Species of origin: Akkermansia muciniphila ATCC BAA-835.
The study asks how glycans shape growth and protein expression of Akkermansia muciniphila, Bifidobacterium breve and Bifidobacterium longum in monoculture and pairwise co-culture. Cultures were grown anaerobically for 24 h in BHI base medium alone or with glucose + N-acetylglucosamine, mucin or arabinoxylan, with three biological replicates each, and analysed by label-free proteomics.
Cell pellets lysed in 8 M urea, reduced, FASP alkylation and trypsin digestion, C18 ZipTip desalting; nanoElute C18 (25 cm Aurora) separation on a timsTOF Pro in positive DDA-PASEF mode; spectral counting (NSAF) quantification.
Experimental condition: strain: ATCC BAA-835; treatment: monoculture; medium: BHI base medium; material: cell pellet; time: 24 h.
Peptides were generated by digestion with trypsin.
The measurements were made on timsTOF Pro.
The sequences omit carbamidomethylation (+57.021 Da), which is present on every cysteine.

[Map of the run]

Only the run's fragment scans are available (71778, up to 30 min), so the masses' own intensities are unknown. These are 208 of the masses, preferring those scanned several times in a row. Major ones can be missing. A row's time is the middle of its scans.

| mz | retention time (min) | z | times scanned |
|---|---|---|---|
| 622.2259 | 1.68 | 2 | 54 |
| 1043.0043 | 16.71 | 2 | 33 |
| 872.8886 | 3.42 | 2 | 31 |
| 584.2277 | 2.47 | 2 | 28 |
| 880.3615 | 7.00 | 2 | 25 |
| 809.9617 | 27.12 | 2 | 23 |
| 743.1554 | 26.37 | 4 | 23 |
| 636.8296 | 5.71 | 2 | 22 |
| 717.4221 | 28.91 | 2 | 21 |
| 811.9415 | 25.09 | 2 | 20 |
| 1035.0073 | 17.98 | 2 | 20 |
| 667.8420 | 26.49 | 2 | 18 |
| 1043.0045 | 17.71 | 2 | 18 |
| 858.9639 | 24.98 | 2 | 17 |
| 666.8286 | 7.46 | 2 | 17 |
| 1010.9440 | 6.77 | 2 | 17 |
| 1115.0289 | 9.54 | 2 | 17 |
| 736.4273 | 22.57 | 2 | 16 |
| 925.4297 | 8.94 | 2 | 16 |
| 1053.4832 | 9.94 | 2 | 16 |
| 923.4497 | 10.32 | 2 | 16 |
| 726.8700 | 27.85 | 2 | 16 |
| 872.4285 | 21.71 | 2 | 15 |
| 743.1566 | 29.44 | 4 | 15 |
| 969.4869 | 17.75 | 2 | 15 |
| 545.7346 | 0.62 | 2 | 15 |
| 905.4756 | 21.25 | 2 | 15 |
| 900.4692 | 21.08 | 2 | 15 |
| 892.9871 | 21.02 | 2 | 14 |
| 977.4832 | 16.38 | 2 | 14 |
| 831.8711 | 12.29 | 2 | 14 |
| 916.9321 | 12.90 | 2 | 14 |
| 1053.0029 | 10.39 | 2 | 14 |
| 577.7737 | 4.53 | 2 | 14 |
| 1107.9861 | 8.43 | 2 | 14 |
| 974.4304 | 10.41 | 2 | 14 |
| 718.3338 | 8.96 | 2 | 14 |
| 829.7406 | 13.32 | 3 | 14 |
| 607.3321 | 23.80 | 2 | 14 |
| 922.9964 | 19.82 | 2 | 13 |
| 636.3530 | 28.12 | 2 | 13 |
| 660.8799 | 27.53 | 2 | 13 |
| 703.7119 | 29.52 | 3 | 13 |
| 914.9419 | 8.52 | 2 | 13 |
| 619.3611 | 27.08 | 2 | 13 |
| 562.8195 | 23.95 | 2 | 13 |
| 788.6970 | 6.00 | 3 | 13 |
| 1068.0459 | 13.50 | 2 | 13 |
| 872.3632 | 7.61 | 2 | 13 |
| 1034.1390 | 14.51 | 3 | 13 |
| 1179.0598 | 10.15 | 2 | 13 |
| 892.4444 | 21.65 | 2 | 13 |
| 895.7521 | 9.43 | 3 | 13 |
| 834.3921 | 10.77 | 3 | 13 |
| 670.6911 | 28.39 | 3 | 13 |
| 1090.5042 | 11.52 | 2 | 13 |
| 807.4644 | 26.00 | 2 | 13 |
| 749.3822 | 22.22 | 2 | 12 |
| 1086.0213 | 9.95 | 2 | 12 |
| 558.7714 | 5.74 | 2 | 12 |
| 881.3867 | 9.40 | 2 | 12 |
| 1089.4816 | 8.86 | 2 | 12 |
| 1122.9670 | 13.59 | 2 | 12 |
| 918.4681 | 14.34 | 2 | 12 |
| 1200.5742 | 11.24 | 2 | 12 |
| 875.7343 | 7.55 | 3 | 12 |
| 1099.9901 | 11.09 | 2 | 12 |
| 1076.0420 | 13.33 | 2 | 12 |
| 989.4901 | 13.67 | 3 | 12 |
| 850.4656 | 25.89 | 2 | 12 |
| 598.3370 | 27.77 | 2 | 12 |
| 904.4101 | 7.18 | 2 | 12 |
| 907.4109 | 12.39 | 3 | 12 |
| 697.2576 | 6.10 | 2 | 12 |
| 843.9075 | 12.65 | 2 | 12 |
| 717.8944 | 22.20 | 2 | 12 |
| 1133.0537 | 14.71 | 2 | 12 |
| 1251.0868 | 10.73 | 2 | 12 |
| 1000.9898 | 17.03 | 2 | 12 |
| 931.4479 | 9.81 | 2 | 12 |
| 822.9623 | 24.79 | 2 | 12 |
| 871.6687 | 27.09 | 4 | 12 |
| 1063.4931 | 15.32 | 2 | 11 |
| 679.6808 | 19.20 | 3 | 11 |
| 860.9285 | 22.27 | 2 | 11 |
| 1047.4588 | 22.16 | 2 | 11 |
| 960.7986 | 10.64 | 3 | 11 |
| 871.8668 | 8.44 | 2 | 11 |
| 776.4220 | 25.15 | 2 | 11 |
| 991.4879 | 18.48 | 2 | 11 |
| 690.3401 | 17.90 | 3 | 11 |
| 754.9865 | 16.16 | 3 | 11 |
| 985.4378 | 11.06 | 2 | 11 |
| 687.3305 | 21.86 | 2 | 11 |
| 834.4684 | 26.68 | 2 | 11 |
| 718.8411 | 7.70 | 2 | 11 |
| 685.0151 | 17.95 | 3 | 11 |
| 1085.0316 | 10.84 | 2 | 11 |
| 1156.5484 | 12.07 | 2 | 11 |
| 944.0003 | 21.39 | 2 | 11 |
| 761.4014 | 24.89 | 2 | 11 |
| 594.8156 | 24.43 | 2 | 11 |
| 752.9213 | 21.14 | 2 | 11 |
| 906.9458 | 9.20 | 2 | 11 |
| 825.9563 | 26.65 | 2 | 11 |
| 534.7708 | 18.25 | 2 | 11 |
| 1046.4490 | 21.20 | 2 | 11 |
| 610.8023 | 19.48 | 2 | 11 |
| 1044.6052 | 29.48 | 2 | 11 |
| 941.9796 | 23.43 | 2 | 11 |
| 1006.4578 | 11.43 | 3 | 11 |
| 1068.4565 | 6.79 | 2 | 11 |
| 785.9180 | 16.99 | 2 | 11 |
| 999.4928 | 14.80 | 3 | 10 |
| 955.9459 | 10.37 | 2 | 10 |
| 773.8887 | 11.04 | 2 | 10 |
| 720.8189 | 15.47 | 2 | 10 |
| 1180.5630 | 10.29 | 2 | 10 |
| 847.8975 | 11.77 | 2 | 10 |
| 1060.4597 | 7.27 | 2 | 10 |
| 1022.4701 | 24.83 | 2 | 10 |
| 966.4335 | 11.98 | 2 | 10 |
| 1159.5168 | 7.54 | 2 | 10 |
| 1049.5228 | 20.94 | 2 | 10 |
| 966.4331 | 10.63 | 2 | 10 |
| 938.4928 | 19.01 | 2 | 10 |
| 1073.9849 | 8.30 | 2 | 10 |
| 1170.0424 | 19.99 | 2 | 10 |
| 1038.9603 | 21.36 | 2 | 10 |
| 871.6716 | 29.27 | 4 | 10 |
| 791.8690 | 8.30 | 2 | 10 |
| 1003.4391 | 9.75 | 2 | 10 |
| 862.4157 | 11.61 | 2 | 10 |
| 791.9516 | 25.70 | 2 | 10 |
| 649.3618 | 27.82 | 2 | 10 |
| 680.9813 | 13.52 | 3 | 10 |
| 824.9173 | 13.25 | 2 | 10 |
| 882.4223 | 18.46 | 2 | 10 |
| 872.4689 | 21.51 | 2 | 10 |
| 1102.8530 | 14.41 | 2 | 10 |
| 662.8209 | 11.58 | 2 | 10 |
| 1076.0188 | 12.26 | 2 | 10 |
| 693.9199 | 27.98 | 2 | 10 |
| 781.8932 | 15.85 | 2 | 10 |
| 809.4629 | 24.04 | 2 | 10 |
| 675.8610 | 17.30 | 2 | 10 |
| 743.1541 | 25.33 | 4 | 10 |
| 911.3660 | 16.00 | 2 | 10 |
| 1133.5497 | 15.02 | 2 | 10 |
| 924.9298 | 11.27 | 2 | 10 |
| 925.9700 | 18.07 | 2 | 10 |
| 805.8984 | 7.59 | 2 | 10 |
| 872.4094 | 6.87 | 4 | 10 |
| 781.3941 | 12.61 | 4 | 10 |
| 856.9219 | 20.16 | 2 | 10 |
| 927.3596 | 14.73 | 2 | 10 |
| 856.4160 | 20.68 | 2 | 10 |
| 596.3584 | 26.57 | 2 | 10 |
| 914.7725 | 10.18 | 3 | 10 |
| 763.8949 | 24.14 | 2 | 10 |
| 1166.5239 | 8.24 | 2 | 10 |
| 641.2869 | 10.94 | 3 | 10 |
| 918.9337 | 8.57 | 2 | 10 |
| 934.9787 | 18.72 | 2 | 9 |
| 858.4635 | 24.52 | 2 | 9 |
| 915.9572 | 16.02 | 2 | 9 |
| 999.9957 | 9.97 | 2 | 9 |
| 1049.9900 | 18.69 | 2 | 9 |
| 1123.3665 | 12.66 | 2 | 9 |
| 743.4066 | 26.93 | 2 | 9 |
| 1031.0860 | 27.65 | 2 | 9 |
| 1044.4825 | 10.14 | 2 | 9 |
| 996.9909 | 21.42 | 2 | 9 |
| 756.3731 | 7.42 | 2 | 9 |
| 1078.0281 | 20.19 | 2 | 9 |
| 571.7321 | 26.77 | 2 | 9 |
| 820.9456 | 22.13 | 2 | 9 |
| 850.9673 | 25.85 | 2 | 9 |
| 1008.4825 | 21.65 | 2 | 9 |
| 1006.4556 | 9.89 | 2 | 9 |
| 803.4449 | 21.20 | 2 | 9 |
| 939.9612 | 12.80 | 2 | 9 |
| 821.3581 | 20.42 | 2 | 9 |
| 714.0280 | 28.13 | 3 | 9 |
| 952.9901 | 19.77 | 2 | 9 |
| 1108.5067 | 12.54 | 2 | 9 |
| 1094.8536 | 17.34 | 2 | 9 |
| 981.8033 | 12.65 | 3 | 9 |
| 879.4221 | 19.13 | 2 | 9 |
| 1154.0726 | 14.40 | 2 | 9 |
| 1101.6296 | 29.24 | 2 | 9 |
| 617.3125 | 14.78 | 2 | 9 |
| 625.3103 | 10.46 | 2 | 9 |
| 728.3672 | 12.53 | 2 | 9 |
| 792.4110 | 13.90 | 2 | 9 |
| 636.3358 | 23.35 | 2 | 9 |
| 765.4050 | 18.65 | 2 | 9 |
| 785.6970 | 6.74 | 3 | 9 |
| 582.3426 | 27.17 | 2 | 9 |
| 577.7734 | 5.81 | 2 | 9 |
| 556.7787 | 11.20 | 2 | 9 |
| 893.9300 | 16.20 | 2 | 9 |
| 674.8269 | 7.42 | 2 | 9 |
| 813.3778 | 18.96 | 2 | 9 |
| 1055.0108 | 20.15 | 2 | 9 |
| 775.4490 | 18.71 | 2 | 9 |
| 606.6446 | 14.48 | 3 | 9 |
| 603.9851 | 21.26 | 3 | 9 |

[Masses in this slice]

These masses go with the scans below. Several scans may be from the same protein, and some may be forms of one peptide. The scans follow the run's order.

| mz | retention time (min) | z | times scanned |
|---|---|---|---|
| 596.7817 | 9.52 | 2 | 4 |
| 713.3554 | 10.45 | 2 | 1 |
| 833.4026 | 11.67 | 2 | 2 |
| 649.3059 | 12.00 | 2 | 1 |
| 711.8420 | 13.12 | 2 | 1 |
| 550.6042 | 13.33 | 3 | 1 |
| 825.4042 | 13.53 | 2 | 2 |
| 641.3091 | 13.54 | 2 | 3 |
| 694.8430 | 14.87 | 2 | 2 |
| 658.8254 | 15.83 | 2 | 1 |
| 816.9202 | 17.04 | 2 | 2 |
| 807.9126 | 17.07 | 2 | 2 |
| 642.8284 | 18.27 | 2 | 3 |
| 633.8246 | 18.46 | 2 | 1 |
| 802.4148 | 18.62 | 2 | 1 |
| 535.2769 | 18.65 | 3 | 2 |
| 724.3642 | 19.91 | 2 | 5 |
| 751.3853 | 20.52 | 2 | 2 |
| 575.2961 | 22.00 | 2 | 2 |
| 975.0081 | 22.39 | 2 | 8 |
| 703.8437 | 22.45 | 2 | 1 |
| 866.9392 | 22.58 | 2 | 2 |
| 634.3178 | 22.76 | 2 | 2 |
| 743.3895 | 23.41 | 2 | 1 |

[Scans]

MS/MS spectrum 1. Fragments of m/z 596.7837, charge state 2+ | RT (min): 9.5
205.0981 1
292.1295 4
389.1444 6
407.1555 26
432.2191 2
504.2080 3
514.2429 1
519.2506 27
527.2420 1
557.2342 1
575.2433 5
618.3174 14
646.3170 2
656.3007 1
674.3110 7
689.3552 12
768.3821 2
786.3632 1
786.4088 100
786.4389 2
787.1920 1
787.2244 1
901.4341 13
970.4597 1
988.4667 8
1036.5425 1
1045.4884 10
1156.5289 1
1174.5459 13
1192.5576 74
Annotated peaks: y3 432.2191 | y4 519.2506 | y5 618.3174 | y6 689.3552 | y7 786.4088 | y8 901.4341 | y9 988.4667 | y10 1045.4884 | b2 205.0981 | b3 292.1295 | b4 407.1555 | b5 504.2080 | b6 575.2433 | b7 674.3110 | y9-H2O 970.4597 | y10-H2O++ 514.2429 | b4-H2O 389.1444 | b6-H2O 557.2342 | b7-H2O 656.3007 | a7 646.3170 | p 1192.5576
Proposed sequence: FGSDPAVSQER
ID confidence: firm, 99%

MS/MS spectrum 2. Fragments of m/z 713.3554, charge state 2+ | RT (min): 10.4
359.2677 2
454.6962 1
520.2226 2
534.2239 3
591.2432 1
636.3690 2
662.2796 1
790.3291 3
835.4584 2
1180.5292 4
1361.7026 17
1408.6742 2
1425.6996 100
Annotated peaks: y3 359.2677 | y5 636.3690 | y7 835.4584 | b5 591.2432 | b6 662.2796 | b7 790.3291 | b9++ 534.2239 | b10 1180.5292 | p 1425.6996
Proposed sequence: KAM(+15.99)EDAQYNLVK
ID confidence: good, 90%

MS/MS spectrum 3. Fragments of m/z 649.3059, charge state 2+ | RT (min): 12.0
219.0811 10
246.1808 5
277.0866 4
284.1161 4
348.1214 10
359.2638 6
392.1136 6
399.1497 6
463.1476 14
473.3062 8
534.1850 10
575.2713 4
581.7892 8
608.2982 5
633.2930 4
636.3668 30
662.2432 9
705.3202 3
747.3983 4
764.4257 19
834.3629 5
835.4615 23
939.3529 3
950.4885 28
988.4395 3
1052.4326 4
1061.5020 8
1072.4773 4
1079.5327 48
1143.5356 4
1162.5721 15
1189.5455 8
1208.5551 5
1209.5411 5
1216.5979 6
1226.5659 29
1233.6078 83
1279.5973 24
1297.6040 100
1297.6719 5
Against scan 2, this peptide measures about 128.10 Da lighter. The peaks in common include scan 2's y3, y5 and y7. Shifted by that mass: scan 2's b5 to 463.1476 (b4 here), b6 to 534.1850 (b5 here), b7 to 662.2432 (b6 here), b10 to 1052.4326 (b9 here).
Annotated peaks: y2 246.1808 | y3 359.2638 | y4 473.3062 | y5 636.3668 | y6 764.4257 | y7 835.4615 | y8 950.4885 | y9 1079.5327 | y10 1226.5659 | b2 219.0811 | b3 348.1214 | b4 463.1476 | b5 534.1850 | b6 662.2432 | b8 939.3529 | b9 1052.4326 | y6-NH3 747.3983 | y10-CH4SO 1162.5721 | y10-H2O 1208.5551 | y10-NH3 1209.5411 | b4-CH4SO 399.1497 | b9-CH4SO 988.4395 | p 1297.6040 | int M(+15.99)E 277.0866 | int M(+15.99)ED 392.1136
Proposed sequence: AM(+15.99)EDAQYNLVK
ID confidence: firm, 99%

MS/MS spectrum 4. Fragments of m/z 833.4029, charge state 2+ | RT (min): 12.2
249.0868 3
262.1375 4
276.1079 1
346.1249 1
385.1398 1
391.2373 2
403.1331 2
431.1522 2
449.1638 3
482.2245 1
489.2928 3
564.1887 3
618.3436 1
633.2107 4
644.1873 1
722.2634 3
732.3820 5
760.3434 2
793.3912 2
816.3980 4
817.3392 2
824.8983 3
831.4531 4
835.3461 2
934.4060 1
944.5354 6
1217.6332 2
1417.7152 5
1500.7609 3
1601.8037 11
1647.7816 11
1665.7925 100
Annotated peaks: y2 262.1375 | y4 489.2928 | y5 618.3436 | y6 732.3820 | y7 831.4531 | y8 944.5354 | y11 1217.6332 | y13 1417.7152 | b2 249.0868 | b4 449.1638 | b5 564.1887 | b7 722.2634 | b8 835.3461 | b9 934.4060 | b14++ 760.3434 | y14-H2O 1500.7609 | b4-H2O 431.1522 | b6-H2O 633.2107 | b8-H2O 817.3392 | p-NH3++ 824.8983 | p 1665.7925
Proposed sequence: M(+15.99)TAEDSALVNEVKDK
ID confidence: firm, 99%

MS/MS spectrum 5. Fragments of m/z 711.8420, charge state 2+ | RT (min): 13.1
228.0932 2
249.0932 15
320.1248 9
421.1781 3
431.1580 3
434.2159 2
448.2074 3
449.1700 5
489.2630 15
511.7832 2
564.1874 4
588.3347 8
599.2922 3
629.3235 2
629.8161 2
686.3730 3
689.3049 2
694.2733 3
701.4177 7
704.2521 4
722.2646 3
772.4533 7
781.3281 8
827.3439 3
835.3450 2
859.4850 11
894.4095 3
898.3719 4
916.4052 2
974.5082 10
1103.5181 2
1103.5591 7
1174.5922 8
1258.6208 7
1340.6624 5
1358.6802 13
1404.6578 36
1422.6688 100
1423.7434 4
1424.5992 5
Against scan 4, this peptide measures about 243.12 Da lighter. The peaks in common include that scan's b2, b4, b5, b7 and b8. Moved by the same mass: that scan's y6 to 489.2630 (y4 here), y7 to 588.3347 (y5 here), y8 to 701.4177 (y6 here), y11 to 974.5082 (y9 here), y13 to 1174.5922 (y11 here).
Annotated peaks: y4 489.2630 | y5 588.3347 | y6 701.4177 | y7 772.4533 | y8 859.4850 | y9 974.5082 | y10 1103.5591 | y11 1174.5922 | b2 249.0932 | b3 320.1248 | b4 449.1700 | b5 564.1874 | b7 722.2646 | b8 835.3450 | y12-NH3 1258.6208 | y12-H2O++ 629.3235 | y12-NH3++ 629.8161 | b4-H2O 431.1580 | b7-H2O 704.2521 | b9-H2O 916.4052 | a7 694.2733 | p 1422.6688
Proposed sequence: M(+15.99)TAEDSALVNEVK
ID confidence: firm, 99%

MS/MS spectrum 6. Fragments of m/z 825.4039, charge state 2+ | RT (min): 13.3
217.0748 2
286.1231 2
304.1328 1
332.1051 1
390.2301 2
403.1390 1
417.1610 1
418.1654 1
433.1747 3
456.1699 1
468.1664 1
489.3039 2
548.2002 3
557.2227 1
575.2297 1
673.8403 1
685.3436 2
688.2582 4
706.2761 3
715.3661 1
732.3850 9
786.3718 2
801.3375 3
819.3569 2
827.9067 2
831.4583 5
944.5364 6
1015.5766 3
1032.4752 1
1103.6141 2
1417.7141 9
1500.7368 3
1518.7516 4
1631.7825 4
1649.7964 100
Against scan 4, the neutral mass is about 16.00 Da lighter. The peaks in common include scan 4's y4, y6, y7, y8 and y13. Shifted by that mass: scan 4's b4 to 433.1747, b5 to 548.2002, b7 to 706.2761, b8 to 819.3569.
Annotated peaks: y3 390.2301 | y4 489.3039 | y6 732.3850 | y7 831.4583 | y8 944.5364 | y9 1015.5766 | y12++ 673.8403 | y13 1417.7141 | y14 1518.7516 | b3 304.1328 | b4 433.1747 | b5 548.2002 | b7 706.2761 | b8 819.3569 | b10 1032.4752 | y6-NH3 715.3661 | y14-H2O 1500.7368 | b3-H2O 286.1231 | b7-H2O 688.2582 | b8-H2O 801.3375 | p 1649.7964 | int TAED 417.1610
Proposed sequence: MTAEDSALVNEVKDK
ID confidence: firm, 99%

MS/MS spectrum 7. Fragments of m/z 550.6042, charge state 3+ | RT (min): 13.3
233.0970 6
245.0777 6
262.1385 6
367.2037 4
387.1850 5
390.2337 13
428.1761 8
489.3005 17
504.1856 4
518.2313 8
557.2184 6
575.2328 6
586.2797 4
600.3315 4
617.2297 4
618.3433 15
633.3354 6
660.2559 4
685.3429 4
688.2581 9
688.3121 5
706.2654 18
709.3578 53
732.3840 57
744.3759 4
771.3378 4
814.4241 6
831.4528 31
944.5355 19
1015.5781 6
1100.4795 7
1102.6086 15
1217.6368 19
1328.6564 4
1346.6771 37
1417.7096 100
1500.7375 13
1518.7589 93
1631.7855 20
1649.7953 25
Same neutral mass as scan 6, in a different charge state and at about the same time. The peaks in common include that scan's y3, y4, y6, y7, y8, y9, y13 and y14.
Annotated peaks: y2 262.1385 | y3 390.2337 | y4 489.3005 | y5 618.3433 | y6 732.3840 | y7 831.4528 | y8 944.5355 | y9 1015.5781 | y10 1102.6086 | y11 1217.6368 | y12 1346.6771 | y13 1417.7096 | y13++ 709.3578 | y14 1518.7589 | b2 233.0970 | b7 706.2654 | y5-H2O 600.3315 | y7-NH3 814.4241 | y12-H2O 1328.6564 | y14-H2O 1500.7375 | b7-H2O 688.2581 | p 1649.7953 | int ED 245.0777 | int DSAL 387.1850
Proposed sequence: MTAEDSALVNEVKDK
ID confidence: firm, 99%

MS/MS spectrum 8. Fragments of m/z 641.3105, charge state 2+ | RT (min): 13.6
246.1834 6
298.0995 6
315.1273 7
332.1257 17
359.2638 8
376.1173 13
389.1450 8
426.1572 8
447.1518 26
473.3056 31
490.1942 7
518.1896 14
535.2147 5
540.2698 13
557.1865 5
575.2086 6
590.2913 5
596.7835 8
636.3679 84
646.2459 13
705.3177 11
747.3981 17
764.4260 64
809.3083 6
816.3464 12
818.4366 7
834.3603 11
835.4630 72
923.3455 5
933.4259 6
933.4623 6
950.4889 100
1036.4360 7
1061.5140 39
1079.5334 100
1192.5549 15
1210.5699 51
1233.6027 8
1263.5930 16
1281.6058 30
Compared with scan 3, this peptide measures about 15.99 Da lighter. Shared peaks include scan 3's y3, y4, y5, y6, y7, y8 and y9. Moved by the same mass: scan 3's b3 to 332.1257, b4 to 447.1518, b5 to 518.1896, b6 to 646.2459, b8 to 923.3455.
Annotated peaks: y3 359.2638 | y4 473.3056 | y5 636.3679 | y6 764.4260 | y7 835.4630 | y8 950.4889 | y9 1079.5334 | y9++ 540.2698 | y10 1210.5699 | b3 332.1257 | b4 447.1518 | b5 518.1896 | b6 646.2459 | b7 809.3083 | b8 923.3455 | b9 1036.4360 | y6-NH3 747.3981 | y7-NH3 818.4366 | y8-NH3 933.4623 | y9-H2O 1061.5140 | y10-H2O 1192.5549 | y10-H2O++ 596.7835 | a5 490.1942 | p 1281.6058 | int DAQ 315.1273 | int MED 376.1173
Proposed sequence: AMEDAQYNLVK
ID confidence: firm, 99%

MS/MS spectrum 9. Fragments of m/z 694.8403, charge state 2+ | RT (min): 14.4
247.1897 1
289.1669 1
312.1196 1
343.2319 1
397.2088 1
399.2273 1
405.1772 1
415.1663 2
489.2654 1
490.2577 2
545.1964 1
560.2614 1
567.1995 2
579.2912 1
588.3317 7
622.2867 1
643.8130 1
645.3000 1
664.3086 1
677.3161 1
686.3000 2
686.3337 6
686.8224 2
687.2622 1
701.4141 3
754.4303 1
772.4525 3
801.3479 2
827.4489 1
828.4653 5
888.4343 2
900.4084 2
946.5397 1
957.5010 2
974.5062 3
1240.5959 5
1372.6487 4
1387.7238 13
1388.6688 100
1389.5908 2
Annotated peaks: y4 489.2654 | y5 588.3317 | y6 701.4141 | y7 772.4525 | y9 974.5062 | b4 415.1663 | b8 801.3479 | b9 900.4084 | y7-H2O 754.4303 | y11-NH3++ 579.2912 | y12-NH3 1240.5959 | p-NH3++ 686.3337 | p 1388.6688
Proposed sequence: MT(-18.01)AEDSALVNEVK
ID confidence: speculative, 25%
Close rivals: MTAE(-18.01)DSALVNEVK, speculative, 10%

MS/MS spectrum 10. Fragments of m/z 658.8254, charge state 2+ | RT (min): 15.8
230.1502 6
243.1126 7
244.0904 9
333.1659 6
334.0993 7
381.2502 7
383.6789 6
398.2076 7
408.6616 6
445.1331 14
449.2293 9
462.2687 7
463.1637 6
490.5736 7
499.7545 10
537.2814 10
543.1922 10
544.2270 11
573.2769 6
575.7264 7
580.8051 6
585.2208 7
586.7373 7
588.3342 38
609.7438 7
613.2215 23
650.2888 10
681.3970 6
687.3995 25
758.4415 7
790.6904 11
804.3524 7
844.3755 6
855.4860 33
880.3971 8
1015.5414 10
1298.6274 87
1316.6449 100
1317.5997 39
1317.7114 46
Annotated peaks: y6 588.3342 | y7 687.3995 | y8 758.4415 | y9 855.4860 | y10++ 537.2814 | b2 244.0904 | b3-NH3 445.1331 | b5-NH3 613.2215 | p 1316.6449 | int PAVI 381.2502
Proposed sequence: QDW(+31.99)PAVIAAADK
ID confidence: tentative, 40%

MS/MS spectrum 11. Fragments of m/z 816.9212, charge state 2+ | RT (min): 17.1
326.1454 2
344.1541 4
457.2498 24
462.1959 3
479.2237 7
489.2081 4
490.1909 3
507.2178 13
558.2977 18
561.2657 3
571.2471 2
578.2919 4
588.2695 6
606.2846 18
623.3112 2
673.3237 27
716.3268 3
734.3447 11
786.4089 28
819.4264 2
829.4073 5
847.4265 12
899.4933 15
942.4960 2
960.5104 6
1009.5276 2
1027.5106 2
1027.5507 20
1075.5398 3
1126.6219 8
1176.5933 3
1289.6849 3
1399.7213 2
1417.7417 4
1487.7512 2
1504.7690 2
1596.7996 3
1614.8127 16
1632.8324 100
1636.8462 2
Annotated peaks: y4 457.2498 | y5 558.2977 | y6 673.3237 | y7 786.4089 | y8 899.4933 | y9 1027.5507 | y10 1126.6219 | y11 1289.6849 | y12 1417.7417 | y13 1504.7690 | b4 344.1541 | b5 507.2178 | b6 606.2846 | b7 734.3447 | b8 847.4265 | b9 960.5104 | b10 1075.5398 | b11 1176.5933 | y12-H2O 1399.7213 | y13-NH3 1487.7512 | b4-H2O 326.1454 | b5-H2O 489.2081 | b5-NH3 490.1909 | b6-H2O 588.2695 | b7-H2O 716.3268 | b9-H2O 942.4960 | a5 479.2237 | a6 578.2919 | p 1632.8324
Proposed sequence: AGSQYVQLLDTPANR
ID confidence: firm, 99%

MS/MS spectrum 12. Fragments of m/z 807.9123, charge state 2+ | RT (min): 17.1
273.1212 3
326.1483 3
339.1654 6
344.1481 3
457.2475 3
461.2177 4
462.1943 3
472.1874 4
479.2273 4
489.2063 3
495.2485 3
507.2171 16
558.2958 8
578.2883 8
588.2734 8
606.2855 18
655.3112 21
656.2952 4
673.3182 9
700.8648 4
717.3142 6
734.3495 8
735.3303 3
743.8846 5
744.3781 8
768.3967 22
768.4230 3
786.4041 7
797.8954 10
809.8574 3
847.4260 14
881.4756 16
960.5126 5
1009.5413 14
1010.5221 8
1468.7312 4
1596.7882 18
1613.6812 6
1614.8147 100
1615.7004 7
Relative to scan 11, the neutral mass is about 18.02 Da lighter. Shared peaks include scan 11's b5, b6, b7, b8, b9, y4 and y5. Moved by the same mass: that scan's y6 to 655.3112, y7 to 768.3967, y8 to 881.4756, y9 to 1009.5413.
Annotated peaks: y4 457.2475 | y5 558.2958 | y6 655.3112 | y7 768.3967 | y8 881.4756 | y9 1009.5413 | y13++ 743.8846 | b5 507.2171 | b6 606.2855 | b7 734.3495 | b8 847.4260 | b9 960.5126 | y13-H2O 1468.7312 | b4-H2O 326.1483 | b5-H2O 489.2063 | b6-H2O 588.2734 | b7-NH3 717.3142 | a6 578.2883 | p 1614.8147
Proposed sequence: AGSQYVQLLD(-18.01)TPANR
ID confidence: good, 85%

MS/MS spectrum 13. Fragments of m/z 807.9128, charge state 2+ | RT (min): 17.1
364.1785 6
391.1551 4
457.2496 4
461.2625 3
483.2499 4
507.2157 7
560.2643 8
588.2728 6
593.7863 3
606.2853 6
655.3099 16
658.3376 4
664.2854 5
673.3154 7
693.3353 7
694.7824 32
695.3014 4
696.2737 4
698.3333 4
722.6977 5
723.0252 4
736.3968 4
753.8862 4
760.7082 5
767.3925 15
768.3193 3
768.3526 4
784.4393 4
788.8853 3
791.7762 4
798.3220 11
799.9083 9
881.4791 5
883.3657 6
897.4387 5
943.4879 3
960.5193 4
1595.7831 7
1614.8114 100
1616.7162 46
Annotated peaks: y4 457.2496 | y6 655.3099 | y8 881.4791 | b5 507.2157 | b6 606.2853 | b9 960.5193 | b6-H2O 588.2728 | b9-NH3 943.4879 | p 1614.8114
Proposed sequence: AGSQYVQLLDT(-18.01)PANR
ID confidence: speculative, 25%
Close rivals: AGSQYVQLLD(-18.01)TPANR, speculative, 15%

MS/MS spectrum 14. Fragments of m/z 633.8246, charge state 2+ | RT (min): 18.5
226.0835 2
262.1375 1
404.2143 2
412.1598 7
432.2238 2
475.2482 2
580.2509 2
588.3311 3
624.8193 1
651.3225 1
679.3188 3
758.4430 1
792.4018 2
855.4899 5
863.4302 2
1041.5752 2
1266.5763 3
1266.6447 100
Annotated peaks: y2 262.1375 | y4 404.2143 | y5 475.2482 | y6 588.3311 | y8 758.4430 | y9 855.4899 | y10 1041.5752 | b2 226.0835 | b3 412.1598 | b5 580.2509 | b6 679.3188 | b7 792.4018 | b8 863.4302 | a6 651.3225 | p-H2O++ 624.8193 | p 1266.6447
Proposed sequence: QD(-18.01)WPAVIAAADK
ID confidence: good, 90%

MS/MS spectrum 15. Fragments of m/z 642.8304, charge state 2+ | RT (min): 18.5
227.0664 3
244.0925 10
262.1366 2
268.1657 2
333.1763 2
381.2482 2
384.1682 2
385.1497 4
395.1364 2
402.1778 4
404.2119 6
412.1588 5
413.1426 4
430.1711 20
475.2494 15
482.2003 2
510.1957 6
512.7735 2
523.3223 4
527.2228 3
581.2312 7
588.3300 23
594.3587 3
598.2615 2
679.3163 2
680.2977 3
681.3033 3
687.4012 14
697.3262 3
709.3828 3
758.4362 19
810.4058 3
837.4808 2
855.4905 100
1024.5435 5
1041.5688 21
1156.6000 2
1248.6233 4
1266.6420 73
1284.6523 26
Against scan 14, the neutral mass is about 18.01 Da heavier. The peaks in common include scan 14's y2, y4, y5, y6, y8, y9 and y10. Shifted by that mass: that scan's b2 to 244.0925, b3 to 430.1711, b5 to 598.2615, b6 to 697.3262, b7 to 810.4058.
Annotated peaks: y2 262.1366 | y3 333.1763 | y4 404.2119 | y5 475.2494 | y6 588.3300 | y7 687.4012 | y8 758.4362 | y9 855.4905 | y10 1041.5688 | y11 1156.6000 | b2 244.0925 | b3 430.1711 | b4 527.2228 | b5 598.2615 | b6 697.3262 | b7 810.4058 | y9-H2O 837.4808 | y10-NH3 1024.5435 | y10-NH3++ 512.7735 | b2-NH3 227.0664 | b3-H2O 412.1588 | b3-NH3 413.1426 | b4-NH3 510.1957 | b5-NH3 581.2312 | b6-H2O 679.3163 | b6-NH3 680.2977 | a3 402.1778 | p 1284.6523 | int PAV 268.1657 | int PAVI 381.2482 | int PAVIAA 523.3223
Proposed sequence: QDWPAVIAAADK
ID confidence: firm, 99%

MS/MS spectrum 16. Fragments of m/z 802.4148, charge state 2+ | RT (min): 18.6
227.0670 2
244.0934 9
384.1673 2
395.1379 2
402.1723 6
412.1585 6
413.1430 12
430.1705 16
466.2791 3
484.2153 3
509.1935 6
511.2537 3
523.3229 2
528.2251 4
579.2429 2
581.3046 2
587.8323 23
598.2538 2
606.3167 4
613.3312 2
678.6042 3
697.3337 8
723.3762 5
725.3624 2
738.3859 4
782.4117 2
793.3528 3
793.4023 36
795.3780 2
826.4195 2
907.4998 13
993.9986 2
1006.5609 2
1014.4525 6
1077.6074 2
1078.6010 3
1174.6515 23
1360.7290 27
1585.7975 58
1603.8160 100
Relative to scan 15, this peptide measures about 319.17 Da heavier. The peaks in common include that scan's b2, b3, b5 and b6. Shifted by that mass: that scan's y2 to 581.3046 (y4 here), y4 to 723.3762 (y6 here), y6 to 907.4998 (y8 here), y7 to 1006.5609 (y9 here), y8 to 1077.6074 (y10 here).
Annotated peaks: y3 466.2791 | y4 581.3046 | y6 723.3762 | y8 907.4998 | y9 1006.5609 | y10 1077.6074 | y11 1174.6515 | y11++ 587.8323 | y12 1360.7290 | y13++ 738.3859 | b2 244.0934 | b3 430.1705 | b5 598.2538 | b6 697.3337 | b2-NH3 227.0670 | b3-H2O 412.1585 | b3-NH3 413.1430 | a3 402.1723 | p-H2O++ 793.4023 | p 1603.8160 | int PAVIAA 523.3229
Proposed sequence: QDWPAVIAAADKYR
ID confidence: firm, 99%

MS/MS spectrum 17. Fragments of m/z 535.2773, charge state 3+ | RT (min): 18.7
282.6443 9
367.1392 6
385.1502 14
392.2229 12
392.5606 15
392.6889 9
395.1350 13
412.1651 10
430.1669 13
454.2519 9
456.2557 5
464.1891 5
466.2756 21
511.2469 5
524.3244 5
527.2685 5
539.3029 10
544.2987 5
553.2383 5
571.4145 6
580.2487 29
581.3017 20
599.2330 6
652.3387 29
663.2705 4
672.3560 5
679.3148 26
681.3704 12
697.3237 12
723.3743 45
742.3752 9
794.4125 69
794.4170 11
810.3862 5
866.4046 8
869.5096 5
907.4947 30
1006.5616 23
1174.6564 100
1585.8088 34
Same neutral mass as scan 16, in a different charge state and at about the same time. The peaks in common include that scan's b3, b6, y3, y4, y6, y8, y9 and y11.
Annotated peaks: y3 466.2756 | y4 581.3017 | y5 652.3387 | y6 723.3743 | y7 794.4170 | y8 907.4947 | y8++ 454.2519 | y9 1006.5616 | y10++ 539.3029 | y11 1174.6564 | y11+++ 392.2229 | b3 430.1669 | b6 697.3237 | y4-NH3++ 282.6443 | y12-NH3++ 672.3560 | b5-H2O 580.2487 | b6-H2O 679.3148 | y11+++ 13C 392.5606
Proposed sequence: QDWPAVIAAADKYR
ID confidence: firm, 99%

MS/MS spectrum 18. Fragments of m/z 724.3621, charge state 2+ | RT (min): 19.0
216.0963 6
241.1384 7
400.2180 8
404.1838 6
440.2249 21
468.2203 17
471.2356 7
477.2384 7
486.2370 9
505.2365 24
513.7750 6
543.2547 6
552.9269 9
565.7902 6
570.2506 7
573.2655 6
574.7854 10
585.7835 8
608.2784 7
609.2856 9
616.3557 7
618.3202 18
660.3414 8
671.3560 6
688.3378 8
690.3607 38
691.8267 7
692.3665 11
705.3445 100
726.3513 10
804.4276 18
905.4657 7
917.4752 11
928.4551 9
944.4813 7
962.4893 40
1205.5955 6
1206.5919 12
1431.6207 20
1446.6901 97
Annotated peaks: y4 404.1838 | y5 505.2365 | y6 618.3202 | y7 705.3445 | y8 804.4276 | y9 905.4657 | y10 962.4893 | y11++ 574.7854 | y12 1205.5955 | b4 486.2370 | b5 543.2547 | y7-NH3 688.3378 | y10-H2O 944.4813 | y11-H2O++ 565.7902 | b4-H2O 468.2203
Proposed sequence: EIGWGTVSLTGDGR
ID confidence: firm, 99%

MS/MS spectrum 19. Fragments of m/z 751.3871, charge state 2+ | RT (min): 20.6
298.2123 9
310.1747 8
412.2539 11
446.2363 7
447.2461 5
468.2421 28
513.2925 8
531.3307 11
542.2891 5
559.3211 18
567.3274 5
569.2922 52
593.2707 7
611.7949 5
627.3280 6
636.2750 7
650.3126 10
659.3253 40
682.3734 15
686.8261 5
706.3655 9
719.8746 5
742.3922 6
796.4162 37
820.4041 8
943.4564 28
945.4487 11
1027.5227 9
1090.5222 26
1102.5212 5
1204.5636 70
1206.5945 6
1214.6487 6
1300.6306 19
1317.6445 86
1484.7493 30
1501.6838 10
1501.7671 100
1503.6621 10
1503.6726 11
Annotated peaks: y2 310.1747 | y4 468.2421 | y5 569.2922 | y6 682.3734 | y7 796.4162 | y8 943.4564 | y9 1090.5222 | y10 1204.5636 | y11 1317.6445 | y11++ 659.3253 | b3 298.2123 | b4 412.2539 | b5 559.3211 | b6 706.3655 | b7 820.4041 | y11-NH3 1300.6306 | y11-CH4SO++ 627.3280 | y11-H2O++ 650.3126 | b5-NH3 542.2891 | a5 531.3307 | p 1501.7671
Proposed sequence: ALINFM(+15.99)NITGTYK
ID confidence: firm, 99%

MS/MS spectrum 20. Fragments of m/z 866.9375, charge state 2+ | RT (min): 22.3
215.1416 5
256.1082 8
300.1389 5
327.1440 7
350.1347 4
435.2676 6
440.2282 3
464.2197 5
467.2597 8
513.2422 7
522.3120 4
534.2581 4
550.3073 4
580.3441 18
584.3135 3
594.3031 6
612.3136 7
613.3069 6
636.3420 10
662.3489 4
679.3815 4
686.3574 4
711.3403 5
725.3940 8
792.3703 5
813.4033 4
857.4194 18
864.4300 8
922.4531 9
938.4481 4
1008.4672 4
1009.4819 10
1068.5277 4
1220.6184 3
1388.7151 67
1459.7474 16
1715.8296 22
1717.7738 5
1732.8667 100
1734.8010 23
Annotated peaks: y5 662.3489 | y8 1008.4672 | y10 1220.6184 | y12 1388.7151 | y13 1459.7474 | b5 513.2422 | b6 612.3136 | b7 725.3940 | y6-NH3 792.3703 | y12-NH3++ 686.3574 | b2-H2O 256.1082 | b3-H2O 327.1440 | b6-H2O 594.3031 | a6 584.3135 | p 1732.8667 | int PAVLAQ 580.3441
Proposed sequence: WSAPAVLAQM(+15.99)DTLWK
ID confidence: good, 90%

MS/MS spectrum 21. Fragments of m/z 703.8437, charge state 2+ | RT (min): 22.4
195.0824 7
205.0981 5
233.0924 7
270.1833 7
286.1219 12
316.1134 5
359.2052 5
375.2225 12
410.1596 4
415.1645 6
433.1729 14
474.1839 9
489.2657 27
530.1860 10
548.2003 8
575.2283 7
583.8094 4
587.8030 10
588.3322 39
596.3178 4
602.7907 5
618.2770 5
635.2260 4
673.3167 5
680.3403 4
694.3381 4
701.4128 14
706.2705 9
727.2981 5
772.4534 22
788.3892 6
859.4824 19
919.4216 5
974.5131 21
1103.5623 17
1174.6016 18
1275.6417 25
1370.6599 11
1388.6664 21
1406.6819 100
Against scan 5, the neutral mass is about 16.00 Da lighter. Shared peaks include that scan's y4, y5, y6, y7, y8, y9, y10 and y11. Shifted by that mass: that scan's b2 to 233.0924, b4 to 433.1729, b5 to 548.2003, b7 to 706.2705.
Annotated peaks: y3 375.2225 | y4 489.2657 | y5 588.3322 | y6 701.4128 | y7 772.4534 | y8 859.4824 | y9 974.5131 | y10 1103.5623 | y11 1174.6016 | y11++ 587.8030 | y12 1275.6417 | b2 233.0924 | b4 433.1729 | b5 548.2003 | b6 635.2260 | b7 706.2705 | b3-H2O 286.1219 | b4-H2O 415.1645 | b5-H2O 530.1860 | a2 205.0981 | p 1406.6819 | int AED 316.1134
Proposed sequence: MTAEDSALVNEVK
ID confidence: firm, 99%

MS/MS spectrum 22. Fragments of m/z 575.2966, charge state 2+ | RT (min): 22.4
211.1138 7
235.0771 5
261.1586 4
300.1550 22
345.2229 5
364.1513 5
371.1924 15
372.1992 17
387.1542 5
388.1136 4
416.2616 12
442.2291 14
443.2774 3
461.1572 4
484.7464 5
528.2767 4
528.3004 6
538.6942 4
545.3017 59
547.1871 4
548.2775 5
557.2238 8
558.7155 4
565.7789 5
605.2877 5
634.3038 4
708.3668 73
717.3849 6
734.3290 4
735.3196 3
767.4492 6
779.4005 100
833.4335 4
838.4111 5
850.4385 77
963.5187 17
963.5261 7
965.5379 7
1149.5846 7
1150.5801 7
Annotated peaks: y3 345.2229 | y4 416.2616 | y5 545.3017 | y6 708.3668 | y7 779.4005 | y8 850.4385 | y9 963.5261 | b3 300.1550 | b4 371.1924 | b5 442.2291 | b6 605.2877 | b7 734.3290 | y5-NH3 528.2767 | p 1149.5846 | int AYE 364.1513 | p 13C 1150.5801
Proposed sequence: ADIAAYEAAVR
ID confidence: firm, 99%

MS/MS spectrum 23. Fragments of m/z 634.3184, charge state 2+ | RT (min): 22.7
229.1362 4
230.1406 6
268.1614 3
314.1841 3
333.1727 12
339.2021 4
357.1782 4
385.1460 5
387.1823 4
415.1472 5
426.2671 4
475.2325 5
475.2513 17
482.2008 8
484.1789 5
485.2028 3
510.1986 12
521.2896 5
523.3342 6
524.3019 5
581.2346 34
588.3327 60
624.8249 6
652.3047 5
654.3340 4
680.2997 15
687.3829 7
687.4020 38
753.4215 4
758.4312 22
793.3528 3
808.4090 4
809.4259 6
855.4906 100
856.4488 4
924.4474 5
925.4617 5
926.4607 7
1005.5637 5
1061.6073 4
Compared with scan 15, this peptide measures about 17.02 Da lighter. Shared peaks include that scan's y3, y5, y6, y7, y8 and y9. Moved by the same mass: scan 15's b4 to 510.1986, b5 to 581.2346, b6 to 680.2997.
Annotated peaks: y3 333.1727 | y5 475.2513 | y6 588.3327 | y7 687.4020 | y8 758.4312 | y9 855.4906 | y10++ 521.2896 | b4 510.1986 | b5 581.2346 | b6 680.2997 | y4-NH3 387.1823 | a3 385.1460 | a4 482.2008 | a6 652.3047
Proposed sequence: (-17.03)-QDWPAVIAAADK
ID confidence: firm, 99%

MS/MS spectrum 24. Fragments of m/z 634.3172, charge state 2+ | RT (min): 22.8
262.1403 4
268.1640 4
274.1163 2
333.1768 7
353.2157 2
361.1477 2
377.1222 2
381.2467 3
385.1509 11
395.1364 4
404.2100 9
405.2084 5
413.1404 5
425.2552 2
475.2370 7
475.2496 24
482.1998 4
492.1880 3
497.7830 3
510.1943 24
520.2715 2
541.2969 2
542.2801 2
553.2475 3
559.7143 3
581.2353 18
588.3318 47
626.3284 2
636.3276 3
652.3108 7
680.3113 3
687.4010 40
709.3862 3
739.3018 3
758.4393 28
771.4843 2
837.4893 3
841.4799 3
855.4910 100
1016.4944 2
The same precursor as scan 23 and at about the same time. Recurring here: scan 23's b5, b6, y3, y5, y6, y7, y8 and y9.
Annotated peaks: y2 262.1403 | y3 333.1768 | y4 404.2100 | y5 475.2496 | y6 588.3318 | y7 687.4010 | y8 758.4393 | y9 855.4910 | b3 413.1404 | b4 510.1943 | b5 581.2353 | b6 680.3113 | y9-H2O 837.4893 | b3-H2O 395.1364 | b4-H2O 492.1880 | a3 385.1509 | a4 482.1998 | a6 652.3108 | int PAV 268.1640 | int PAVI 381.2467
Proposed sequence: (-17.03)-QDWPAVIAAADK
ID confidence: firm, 99%

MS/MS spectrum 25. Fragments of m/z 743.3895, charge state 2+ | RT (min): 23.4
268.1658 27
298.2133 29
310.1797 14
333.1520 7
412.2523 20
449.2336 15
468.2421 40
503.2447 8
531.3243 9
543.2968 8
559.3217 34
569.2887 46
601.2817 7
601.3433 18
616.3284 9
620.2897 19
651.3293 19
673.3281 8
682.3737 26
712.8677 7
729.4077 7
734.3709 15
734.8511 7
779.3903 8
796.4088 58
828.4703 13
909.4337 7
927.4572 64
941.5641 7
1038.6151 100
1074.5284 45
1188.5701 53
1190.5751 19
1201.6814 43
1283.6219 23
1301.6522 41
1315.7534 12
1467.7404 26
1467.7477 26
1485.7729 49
Against scan 19, this peptide measures about 16.00 Da lighter. The peaks in common include that scan's b3, b4, b5, y2, y4, y5, y6 and y7. Moved by the same mass, divided by the ion's charge: that scan's y8 to 927.4572, y9 to 1074.5284, y10 to 1188.5701, y11 to 1301.6522, y11++ to 651.3293.
Annotated peaks: y2 310.1797 | y4 468.2421 | y5 569.2887 | y6 682.3737 | y7 796.4088 | y8 927.4572 | y9 1074.5284 | y10 1188.5701 | y11 1301.6522 | y11++ 651.3293 | b3 298.2133 | b4 412.2523 | b5 559.3217 | y7-NH3 779.3903 | y8-H2O 909.4337 | y11-H2O 1283.6219 | b6-NH3 673.3281 | a5 531.3243 | p 1485.7729
Proposed sequence: ALINFMNITGTYK
ID confidence: firm, 99%
Likely co-fragmented peptide: ATIYPIVLLDSPGK, 2+, precursor 743.93. Ions: y5 503.2447 | y6 616.3284 | y7 729.4077 | y9 941.5641 | y10 1038.6151 | y11 1201.6814

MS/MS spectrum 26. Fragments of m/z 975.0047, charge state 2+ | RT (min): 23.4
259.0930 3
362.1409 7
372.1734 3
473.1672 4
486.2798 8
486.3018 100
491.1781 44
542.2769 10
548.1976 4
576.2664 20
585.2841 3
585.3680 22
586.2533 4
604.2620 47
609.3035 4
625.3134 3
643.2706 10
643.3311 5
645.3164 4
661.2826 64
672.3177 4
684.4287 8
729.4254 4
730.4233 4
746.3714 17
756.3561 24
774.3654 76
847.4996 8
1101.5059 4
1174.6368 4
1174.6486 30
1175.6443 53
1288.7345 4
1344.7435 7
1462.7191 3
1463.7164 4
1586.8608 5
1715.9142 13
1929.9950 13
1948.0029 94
Annotated peaks: no ion series assigned
Proposed sequence: not identified
A peptide near this m/z would explain some peaks: TMEEIGLPTEYVVPLTR, 2+, precursor 974.50. Ions: b3 362.1409 | y4 486.3018 | b4 491.1781 | y5 585.3680 | b5 604.2620 | b6 661.2826 | b7 774.3654 | y7 847.4996 | b10 1101.5059 | y10 1174.6486 | y12 1344.7435 | b13 1462.7191 | y15 1715.9142

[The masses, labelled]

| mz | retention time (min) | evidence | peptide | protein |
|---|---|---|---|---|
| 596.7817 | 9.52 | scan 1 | FGSDPAVSQER | Tetratricopeptide TPR_2 repeat protein (B2UP12) |
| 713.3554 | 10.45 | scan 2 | KAM(+15.99)EDAQYNLVK | Tetratricopeptide TPR_2 repeat protein (B2UP12) |
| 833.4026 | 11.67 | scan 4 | M(+15.99)TAEDSALVNEVKDK | Tetratricopeptide TPR_2 repeat protein (B2UP12) |
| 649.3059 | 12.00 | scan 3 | AM(+15.99)EDAQYNLVK | Tetratricopeptide TPR_2 repeat protein (B2UP12) |
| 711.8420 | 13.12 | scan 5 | M(+15.99)TAEDSALVNEVK | Tetratricopeptide TPR_2 repeat protein (B2UP12) |
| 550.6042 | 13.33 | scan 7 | MTAEDSALVNEVKDK | Tetratricopeptide TPR_2 repeat protein (B2UP12) |
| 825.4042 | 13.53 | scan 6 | MTAEDSALVNEVKDK | Tetratricopeptide TPR_2 repeat protein (B2UP12) |
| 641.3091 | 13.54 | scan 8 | AMEDAQYNLVK | Tetratricopeptide TPR_2 repeat protein (B2UP12) |
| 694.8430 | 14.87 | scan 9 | MT(-18.01)AEDSALVNEVK (only a guess) | Tetratricopeptide TPR_2 repeat protein (B2UP12), if the peptide is right |
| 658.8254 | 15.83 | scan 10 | QDW(+31.99)PAVIAAADK (only a guess) | Tetratricopeptide TPR_2 repeat protein (B2UP12), if the peptide is right |
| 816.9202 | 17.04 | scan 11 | AGSQYVQLLDTPANR | Tetratricopeptide TPR_2 repeat protein (B2UP12) |
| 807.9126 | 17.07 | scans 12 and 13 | AGSQYVQLLD(-18.01)TPANR | Tetratricopeptide TPR_2 repeat protein (B2UP12) |
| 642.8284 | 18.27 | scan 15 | QDWPAVIAAADK | Tetratricopeptide TPR_2 repeat protein (B2UP12) |
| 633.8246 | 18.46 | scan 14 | QD(-18.01)WPAVIAAADK | Tetratricopeptide TPR_2 repeat protein (B2UP12) |
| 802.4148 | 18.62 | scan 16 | QDWPAVIAAADKYR | Tetratricopeptide TPR_2 repeat protein (B2UP12) |
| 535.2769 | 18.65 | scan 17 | QDWPAVIAAADKYR | Tetratricopeptide TPR_2 repeat protein (B2UP12) |
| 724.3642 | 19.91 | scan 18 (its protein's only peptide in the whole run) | EIGWGTVSLTGDGR | Glutamine amidotransferase class-I (B2UNQ1) (rests on one peptide) |
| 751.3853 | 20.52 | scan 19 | ALINFM(+15.99)NITGTYK | Tetratricopeptide TPR_2 repeat protein (B2UP12) |
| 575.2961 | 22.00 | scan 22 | ADIAAYEAAVR | Tetratricopeptide TPR_2 repeat protein (B2UP12) |
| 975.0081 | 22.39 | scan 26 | unassigned | - |
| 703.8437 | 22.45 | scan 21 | MTAEDSALVNEVK | Tetratricopeptide TPR_2 repeat protein (B2UP12) |
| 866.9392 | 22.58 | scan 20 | WSAPAVLAQM(+15.99)DTLWK | Tetratricopeptide TPR_2 repeat protein (B2UP12) |
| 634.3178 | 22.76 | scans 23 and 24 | (-17.03)-QDWPAVIAAADK | Tetratricopeptide TPR_2 repeat protein (B2UP12) |
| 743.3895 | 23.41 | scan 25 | ALINFMNITGTYK | Tetratricopeptide TPR_2 repeat protein (B2UP12) |

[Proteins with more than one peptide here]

- Scans 1, 2, 3, 4, 5, 6, 7, 8, 11, 12, 14, 15, 16, 17, 19, 20, 21, 22, 23, 24 and 25: 11 peptides of Tetratricopeptide TPR_2 repeat protein (Amuc_0544, B2UP12). These scans cover residues 904-915, 921-934, 963-975, 980-994, 1015-1029, 1032-1046 and 1050-1071 of its 1077 residues. Scans 9, 10 and 13 may belong here too.